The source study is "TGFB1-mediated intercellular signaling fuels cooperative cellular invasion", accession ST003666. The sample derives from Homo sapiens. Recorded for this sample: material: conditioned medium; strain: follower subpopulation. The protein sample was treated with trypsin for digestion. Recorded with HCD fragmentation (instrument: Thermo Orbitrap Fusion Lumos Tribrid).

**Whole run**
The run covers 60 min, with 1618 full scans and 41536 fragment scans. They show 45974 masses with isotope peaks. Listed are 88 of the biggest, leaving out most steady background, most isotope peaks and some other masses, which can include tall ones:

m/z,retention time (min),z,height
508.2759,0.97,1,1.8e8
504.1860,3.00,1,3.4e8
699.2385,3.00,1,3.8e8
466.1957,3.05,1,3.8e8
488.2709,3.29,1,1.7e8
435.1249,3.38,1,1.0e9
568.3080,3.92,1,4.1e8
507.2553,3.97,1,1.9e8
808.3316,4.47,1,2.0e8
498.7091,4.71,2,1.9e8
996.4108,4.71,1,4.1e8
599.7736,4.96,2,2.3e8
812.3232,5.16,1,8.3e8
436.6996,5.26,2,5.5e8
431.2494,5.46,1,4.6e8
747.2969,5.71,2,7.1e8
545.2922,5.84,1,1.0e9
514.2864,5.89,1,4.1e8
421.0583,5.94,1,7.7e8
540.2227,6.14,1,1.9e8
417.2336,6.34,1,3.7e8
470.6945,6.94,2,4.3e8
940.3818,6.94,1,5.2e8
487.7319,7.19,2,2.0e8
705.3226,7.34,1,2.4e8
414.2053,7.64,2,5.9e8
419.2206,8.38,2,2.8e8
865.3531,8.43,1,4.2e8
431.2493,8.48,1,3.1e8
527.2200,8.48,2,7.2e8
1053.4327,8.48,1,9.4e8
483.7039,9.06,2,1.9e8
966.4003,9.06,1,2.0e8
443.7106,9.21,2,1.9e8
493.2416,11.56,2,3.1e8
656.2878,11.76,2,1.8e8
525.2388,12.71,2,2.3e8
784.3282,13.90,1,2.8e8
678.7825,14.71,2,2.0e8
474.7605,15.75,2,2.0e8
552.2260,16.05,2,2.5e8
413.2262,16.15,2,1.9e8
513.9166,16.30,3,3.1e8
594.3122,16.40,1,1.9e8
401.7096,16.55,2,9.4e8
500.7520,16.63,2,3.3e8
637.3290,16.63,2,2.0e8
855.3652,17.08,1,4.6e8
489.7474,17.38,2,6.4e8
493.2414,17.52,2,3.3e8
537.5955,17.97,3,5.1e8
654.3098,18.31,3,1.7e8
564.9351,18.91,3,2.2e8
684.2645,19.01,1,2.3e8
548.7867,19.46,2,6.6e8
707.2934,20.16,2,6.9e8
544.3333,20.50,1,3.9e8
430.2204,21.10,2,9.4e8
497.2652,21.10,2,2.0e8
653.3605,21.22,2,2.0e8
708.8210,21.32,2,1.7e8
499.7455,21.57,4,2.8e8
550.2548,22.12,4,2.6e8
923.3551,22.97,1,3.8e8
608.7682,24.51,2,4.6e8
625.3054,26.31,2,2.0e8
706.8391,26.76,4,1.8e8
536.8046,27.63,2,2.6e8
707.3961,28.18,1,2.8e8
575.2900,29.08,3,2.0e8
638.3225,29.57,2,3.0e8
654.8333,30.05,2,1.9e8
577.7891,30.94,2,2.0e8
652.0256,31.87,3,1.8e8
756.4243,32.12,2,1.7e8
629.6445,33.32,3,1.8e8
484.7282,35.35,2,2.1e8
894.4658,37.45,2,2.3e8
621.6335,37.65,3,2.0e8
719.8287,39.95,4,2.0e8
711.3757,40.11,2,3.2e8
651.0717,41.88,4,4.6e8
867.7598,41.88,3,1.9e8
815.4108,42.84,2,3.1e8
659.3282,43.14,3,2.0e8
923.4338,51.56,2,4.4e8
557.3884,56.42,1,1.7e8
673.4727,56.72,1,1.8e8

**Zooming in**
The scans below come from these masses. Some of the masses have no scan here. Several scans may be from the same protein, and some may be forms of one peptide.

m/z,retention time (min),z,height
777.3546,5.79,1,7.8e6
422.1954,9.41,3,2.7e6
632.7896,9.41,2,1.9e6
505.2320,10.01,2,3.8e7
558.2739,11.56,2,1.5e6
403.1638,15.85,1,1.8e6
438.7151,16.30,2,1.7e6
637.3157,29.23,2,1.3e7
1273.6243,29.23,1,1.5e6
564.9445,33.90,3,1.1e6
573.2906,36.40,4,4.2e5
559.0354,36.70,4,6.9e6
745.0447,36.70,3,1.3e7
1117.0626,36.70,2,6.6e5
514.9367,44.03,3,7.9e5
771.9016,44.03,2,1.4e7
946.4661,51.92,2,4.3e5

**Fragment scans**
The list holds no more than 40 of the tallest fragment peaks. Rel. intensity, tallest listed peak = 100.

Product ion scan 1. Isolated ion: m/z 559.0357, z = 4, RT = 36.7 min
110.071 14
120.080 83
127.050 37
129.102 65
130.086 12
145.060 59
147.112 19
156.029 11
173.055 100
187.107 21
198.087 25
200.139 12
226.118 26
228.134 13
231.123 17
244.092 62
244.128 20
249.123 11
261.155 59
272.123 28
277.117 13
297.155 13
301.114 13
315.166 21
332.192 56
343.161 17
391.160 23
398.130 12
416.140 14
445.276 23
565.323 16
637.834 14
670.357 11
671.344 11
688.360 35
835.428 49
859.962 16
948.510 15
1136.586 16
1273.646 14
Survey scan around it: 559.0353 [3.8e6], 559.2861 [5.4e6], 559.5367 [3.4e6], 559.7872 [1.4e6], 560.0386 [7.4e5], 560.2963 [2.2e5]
Fragment ions: y1 (147.112), y2 (261.155), y3 (332.192), y4 (445.276), y6 (688.360), y7 (835.428), y8 (948.510), y10 (1136.586), y11 (1273.646), y15²⁺ (859.962), b2 (173.055), b3 (244.092), b4 (301.114), b5 (416.140), y1-H2O (129.102), y1-NH3 (130.086), y2-NH3 (244.128), y3-NH3 (315.166), b5-H2O (398.130), a2 (145.060), int. NL-CO (200.139), int. NL (228.134), int. FE-CO (249.123), int. GDV (272.123), int. FE (277.117), int. AGDV (343.161), int. FEN (391.160), Imm-H (110.071), Imm-F (120.080)
First choice: DGAGDVAFVKHSTIFENLANK
Estimated confidence: confident

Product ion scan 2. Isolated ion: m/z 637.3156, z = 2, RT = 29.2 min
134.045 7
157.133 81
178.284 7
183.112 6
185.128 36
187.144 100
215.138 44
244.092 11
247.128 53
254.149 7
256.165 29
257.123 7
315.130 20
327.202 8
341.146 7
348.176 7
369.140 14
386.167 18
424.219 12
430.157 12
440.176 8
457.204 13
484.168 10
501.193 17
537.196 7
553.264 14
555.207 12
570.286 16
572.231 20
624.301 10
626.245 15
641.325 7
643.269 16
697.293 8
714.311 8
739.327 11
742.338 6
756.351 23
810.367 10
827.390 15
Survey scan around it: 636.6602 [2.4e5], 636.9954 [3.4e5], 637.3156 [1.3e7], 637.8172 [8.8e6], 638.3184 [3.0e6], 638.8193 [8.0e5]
Fragment ions: y1 (134.045), y2 (247.128), y3 (348.176), b2 (185.128), b3 (256.165), b4 (327.202), b6 (570.286), b7 (641.325), b8 (756.351), b9 (827.390), b5-NH3 (424.219), b6-NH3 (553.264), b7-NH3 (624.301), b8-NH3 (739.327), b9-NH3 (810.367), a2 (157.133), int. TL-CO (187.144), int. TL (215.138), int. NE (244.092), int. AAN (257.123), int. ANE (315.130), int. AANE (386.167), int. NEAD (430.157)
First choice: AIAANEADAVTLD
Estimated confidence: confident

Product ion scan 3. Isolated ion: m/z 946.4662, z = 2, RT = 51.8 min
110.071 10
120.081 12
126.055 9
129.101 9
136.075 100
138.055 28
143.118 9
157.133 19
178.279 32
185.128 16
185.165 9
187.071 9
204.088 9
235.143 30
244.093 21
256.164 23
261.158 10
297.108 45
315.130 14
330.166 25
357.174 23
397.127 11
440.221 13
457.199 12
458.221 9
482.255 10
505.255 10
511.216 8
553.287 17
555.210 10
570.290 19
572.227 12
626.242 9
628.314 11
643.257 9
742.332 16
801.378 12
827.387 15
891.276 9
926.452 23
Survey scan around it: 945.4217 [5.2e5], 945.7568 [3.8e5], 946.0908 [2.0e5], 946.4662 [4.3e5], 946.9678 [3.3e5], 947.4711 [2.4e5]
Compared with scan 2, this peptide measures about 618.30 Da heavier. Shared peaks include that scan's b2, b3, b6 and b9.
Fragment ions: y2 (297.108), b2 (185.128), b3 (256.164), b6 (570.290), b9 (827.387), b10 (926.452), a2 (157.133), int. DAG (244.093), int. ANE (315.130), int. TLD (330.166), int. ADAV (357.174), Imm-Y (136.075)
First choice: AIAANEADAVTLDAGLVYD
Estimated confidence: fairly confident

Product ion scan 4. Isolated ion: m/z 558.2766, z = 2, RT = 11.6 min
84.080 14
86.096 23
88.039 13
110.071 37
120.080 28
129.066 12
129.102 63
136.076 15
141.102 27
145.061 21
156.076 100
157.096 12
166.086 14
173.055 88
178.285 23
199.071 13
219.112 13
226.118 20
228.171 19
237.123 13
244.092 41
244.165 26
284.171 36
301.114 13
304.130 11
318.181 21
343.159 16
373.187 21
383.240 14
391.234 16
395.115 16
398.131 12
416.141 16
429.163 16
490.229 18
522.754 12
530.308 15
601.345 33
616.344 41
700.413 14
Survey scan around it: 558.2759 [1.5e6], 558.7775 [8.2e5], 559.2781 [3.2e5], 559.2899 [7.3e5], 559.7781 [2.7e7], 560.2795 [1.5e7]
Relative to scan 1, the neutral mass is about 1117.58 Da lighter. The peaks in common include scan 1's b2, b3, b4 and b5. Shifted by that mass: that scan's y11 to 156.076 (y1 here).
Fragment ions: y1 (156.076), y2 (284.171), y3 (383.240), y4 (530.308), y5 (601.345), y6 (700.413), b2 (173.055), b3 (244.092), b4 (301.114), b5 (416.141), b5-H2O (398.131), a1 (88.039), a2 (145.061), int. GA (129.066), int. AF (219.112), int. VK (228.171), int. VAF (318.181), int. AGDV (343.159), Imm-K-NH3 (84.080), Imm-H (110.071), Imm-F (120.080)
First choice: DGAGDVAFVKH
Estimated confidence: confident

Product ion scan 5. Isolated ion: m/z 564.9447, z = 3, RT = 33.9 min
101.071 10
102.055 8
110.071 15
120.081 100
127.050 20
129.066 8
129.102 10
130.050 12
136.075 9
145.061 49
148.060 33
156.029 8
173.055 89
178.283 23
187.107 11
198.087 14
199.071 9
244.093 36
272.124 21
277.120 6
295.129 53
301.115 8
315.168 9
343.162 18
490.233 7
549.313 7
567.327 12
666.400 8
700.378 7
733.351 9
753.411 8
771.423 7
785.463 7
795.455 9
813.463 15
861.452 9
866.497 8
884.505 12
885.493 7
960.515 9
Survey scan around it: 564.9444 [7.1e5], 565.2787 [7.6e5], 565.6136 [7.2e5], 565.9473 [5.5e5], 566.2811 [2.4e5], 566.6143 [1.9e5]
Relative to scan 1, the neutral mass is about 540.30 Da lighter. Shared peaks include that scan's b2, b3 and b4. Moved by the same mass: that scan's y6 to 148.060 (y1 here), y7 to 295.129 (y2 here), y11 to 733.351 (y6 here).
Fragment ions: y1 (148.060), y2 (295.129), y6 (733.351), y7 (861.452), y8 (960.515), b2 (173.055), b3 (244.093), b4 (301.115), y1-H2O (130.050), y2-H2O (277.120), a2 (145.061), int. GA-CO (101.071), int. GA (129.066), int. GDV (272.124), int. AGDV (343.162), Imm-E (102.055), Imm-H (110.071), Imm-F (120.081)
First choice: DGAGDVAFVKHSTIFE
Estimated confidence: confident

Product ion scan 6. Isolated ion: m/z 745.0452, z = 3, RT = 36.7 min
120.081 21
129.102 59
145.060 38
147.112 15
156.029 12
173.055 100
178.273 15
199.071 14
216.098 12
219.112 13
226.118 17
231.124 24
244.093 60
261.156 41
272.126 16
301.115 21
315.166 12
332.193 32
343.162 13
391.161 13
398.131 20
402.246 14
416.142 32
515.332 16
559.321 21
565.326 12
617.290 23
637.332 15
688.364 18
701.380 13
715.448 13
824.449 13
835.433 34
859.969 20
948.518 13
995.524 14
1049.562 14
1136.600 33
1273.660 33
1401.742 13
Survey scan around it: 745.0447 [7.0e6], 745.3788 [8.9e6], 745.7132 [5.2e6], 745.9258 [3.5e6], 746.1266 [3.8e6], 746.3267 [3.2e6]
The same neutral mass as scan 1, in a different charge state and at about the same time. Recurring here: that scan's y2, y3, y6, y7, y8, y10, y11 and y15²⁺.
Fragment ions: y1 (147.112), y2 (261.156), y3 (332.193), y5 (559.321), y6 (688.364), y7 (835.433), y8 (948.518), y9 (1049.562), y10 (1136.600), y11 (1273.660), y11²⁺ (637.332), y12 (1401.742), y12²⁺ (701.380), y14²⁺ (824.449), y15²⁺ (859.969), y18²⁺ (995.524), b2 (173.055), b3 (244.093), b4 (301.115), b5 (416.142), y1-H2O (129.102), y3-NH3 (315.166), b5-H2O (398.131), a2 (145.060), a3 (216.098), int. AF (219.112), int. GDV (272.126), int. AGDV (343.162), int. FEN (391.161), Imm-F (120.081)
First choice: DGAGDVAFVKHSTIFENLANK
Estimated confidence: confident

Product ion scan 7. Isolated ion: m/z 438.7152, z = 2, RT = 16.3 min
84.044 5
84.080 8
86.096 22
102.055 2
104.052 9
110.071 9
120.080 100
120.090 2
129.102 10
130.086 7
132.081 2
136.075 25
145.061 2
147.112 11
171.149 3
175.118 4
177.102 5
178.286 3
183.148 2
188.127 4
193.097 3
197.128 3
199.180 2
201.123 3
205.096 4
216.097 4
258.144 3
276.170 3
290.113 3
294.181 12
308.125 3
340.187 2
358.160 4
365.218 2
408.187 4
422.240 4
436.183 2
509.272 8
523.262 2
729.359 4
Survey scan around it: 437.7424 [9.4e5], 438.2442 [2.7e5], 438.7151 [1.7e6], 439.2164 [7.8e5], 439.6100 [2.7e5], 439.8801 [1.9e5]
Fragment ions: y1 (147.112), y2 (294.181), y3 (365.218), y4 (422.240), y5 (509.272), y7 (729.359), b2 (205.096), y1-H2O (129.102), y1-NH3 (130.086), y2-H2O (276.170), a2 (177.102), int. SG (145.061), int. SGA (216.097), int. GYS-H2O (290.113), int. GYS (308.125), Imm-K-NH3 (84.080), Imm-F (120.080), Imm-Y (136.075)
First choice: FGYSGAFK
Estimated confidence: confident

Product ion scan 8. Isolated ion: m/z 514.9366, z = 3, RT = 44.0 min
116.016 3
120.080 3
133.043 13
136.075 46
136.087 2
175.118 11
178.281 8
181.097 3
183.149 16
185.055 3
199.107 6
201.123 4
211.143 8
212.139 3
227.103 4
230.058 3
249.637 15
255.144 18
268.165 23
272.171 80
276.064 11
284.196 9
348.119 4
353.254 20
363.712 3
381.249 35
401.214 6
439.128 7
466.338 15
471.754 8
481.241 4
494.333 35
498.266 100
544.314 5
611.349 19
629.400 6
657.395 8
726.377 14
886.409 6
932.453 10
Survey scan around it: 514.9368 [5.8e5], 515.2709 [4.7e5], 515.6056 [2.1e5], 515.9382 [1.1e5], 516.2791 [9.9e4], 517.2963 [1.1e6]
Fragment ions: y1 (175.118), y2 (272.171), y3 (401.214), y4 (498.266), y4²⁺ (249.637), y5 (611.349), y6 (726.377), y7 (886.409), b2 (211.143), b3 (268.165), b4 (381.249), b5 (494.333), b6 (657.395), b8 (932.453), y2-NH3 (255.144), y4-NH3 (481.241), a2 (183.149), a4 (353.254), a5 (466.338), a6 (629.400), int. PE-CO (199.107), int. PE (227.103), int. C(cam)D (276.064), int. IGL (284.196), int. YC(cam)D (439.128), Imm-C(cam) (133.043), Imm-Y (136.075)
First choice: PIGLLYC(cam)DLPEPR
Estimated confidence: confident

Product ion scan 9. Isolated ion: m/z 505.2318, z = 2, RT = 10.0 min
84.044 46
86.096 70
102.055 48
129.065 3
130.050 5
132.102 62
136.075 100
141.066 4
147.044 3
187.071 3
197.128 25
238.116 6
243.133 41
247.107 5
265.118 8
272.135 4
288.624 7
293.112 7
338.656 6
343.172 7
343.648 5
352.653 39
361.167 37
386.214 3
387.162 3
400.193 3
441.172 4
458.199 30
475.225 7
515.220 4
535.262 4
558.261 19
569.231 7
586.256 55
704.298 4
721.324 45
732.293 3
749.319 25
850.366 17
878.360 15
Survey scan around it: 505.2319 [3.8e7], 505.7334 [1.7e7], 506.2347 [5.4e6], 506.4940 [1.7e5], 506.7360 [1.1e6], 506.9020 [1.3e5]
Fragment ions: y1 (132.102), b2 (187.071), b3 (343.172), b4 (458.199), b5 (586.256), b6 (749.319), b7 (878.360), y2-H2O (243.133), b4-NH3 (441.172), b5-NH3 (569.231), b6-NH3 (732.293), a5 (558.261), a6 (721.324), a7 (850.366), int. YE-CO (265.118), int. DR (272.135), int. YE (293.112), int. DRD (387.162), int. RDQ (400.193), int. DRDQ (515.220), Imm-E-H2O (84.044), Imm-L/I (86.096), Imm-E (102.055), Imm-Y (136.075)
First choice: ADRDQYEL
Estimated confidence: confident

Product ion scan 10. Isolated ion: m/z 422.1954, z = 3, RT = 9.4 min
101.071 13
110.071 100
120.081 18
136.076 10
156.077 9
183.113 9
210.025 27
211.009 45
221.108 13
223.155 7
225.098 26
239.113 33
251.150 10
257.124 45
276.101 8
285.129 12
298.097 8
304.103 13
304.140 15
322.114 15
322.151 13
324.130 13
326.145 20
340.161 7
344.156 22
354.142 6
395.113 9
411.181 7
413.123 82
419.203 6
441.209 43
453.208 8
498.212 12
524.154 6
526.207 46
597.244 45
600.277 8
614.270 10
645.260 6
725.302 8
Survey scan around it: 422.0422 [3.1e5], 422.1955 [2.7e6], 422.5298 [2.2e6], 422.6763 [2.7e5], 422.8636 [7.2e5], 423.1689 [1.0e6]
Fragment ions: y2 (257.124), y3 (344.156), y4 (441.209), y4²⁺ (221.108), b3 (413.123), b4 (526.207), b5 (597.244), b6 (725.302), y2-H2O (239.113), y3-H2O (326.145), b3-H2O (395.113), a4 (498.212), int. HL-CO (223.155), int. SH (225.098), int. HL (251.150), int. C(cam)H (298.097), int. PSH-H2O (304.140), int. PSH (322.151), int. C(cam)HL (411.181), Imm-Q (101.071), Imm-H (110.071)
First choice: DC(cam)HLAQVPSHT
Estimated confidence: confident

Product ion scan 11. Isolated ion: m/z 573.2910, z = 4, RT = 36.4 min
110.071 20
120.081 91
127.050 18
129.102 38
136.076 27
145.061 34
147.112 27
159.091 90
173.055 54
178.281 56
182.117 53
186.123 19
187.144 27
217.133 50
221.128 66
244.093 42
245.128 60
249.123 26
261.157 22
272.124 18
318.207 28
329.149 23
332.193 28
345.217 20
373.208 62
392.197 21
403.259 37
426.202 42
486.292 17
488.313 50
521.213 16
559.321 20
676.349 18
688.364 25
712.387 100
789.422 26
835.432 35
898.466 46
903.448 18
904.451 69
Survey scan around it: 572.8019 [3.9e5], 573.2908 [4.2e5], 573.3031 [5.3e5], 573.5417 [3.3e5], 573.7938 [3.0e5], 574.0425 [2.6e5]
Fragment ions: y1 (147.112), y2 (261.157), y3 (332.193), y5 (559.321), y6 (688.364), y7 (835.432), b2 (173.055), b3 (244.093), y1-H2O (129.102), a2 (145.061), int. GDV (272.124), Imm-H (110.071), Imm-F (120.081)
First choice: DGAGDVAFVK(cam)HSTIFENLANK
Estimated confidence: doubtful
Other possibilities: DGAGDVAFVKH(cam)STIFENLANK (doubtful)
The site of the modification is ambiguous.

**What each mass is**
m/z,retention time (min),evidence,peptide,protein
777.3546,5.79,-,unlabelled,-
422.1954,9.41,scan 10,DC(cam)HLAQVPSHT,TF
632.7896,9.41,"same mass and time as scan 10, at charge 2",DC(cam)HLAQVPSHT,TF
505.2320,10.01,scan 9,ADRDQYEL,TF
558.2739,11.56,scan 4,DGAGDVAFVKH,TF
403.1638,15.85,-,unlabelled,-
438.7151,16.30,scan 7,FGYSGAFK,TF
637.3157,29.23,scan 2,AIAANEADAVTLD,TF
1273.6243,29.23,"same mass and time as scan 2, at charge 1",AIAANEADAVTLD,TF
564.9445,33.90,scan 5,DGAGDVAFVKHSTIFE,TF
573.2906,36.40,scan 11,DGAGDVAFVK(cam)HSTIFENLANK (only a guess),"TF, if the peptide is right"
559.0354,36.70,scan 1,DGAGDVAFVKHSTIFENLANK,TF
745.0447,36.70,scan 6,DGAGDVAFVKHSTIFENLANK,TF
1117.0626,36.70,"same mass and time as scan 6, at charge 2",DGAGDVAFVKHSTIFENLANK,TF
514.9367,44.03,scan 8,PIGLLYC(cam)DLPEPR,TF
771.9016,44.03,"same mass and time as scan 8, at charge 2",PIGLLYC(cam)DLPEPR,TF
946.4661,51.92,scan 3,AIAANEADAVTLDAGLVYD,TF

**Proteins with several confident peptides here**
- Scans 1, 2, 3, 4, 5, 6, 7, 8, 9 and 10: 9 peptides of Serotransferrin (TF, P02787). These scans cover residues 70-88, 150-162, 205-212, 216-244 and 259-269 of its 698 residues. Scan 11 may belong here too.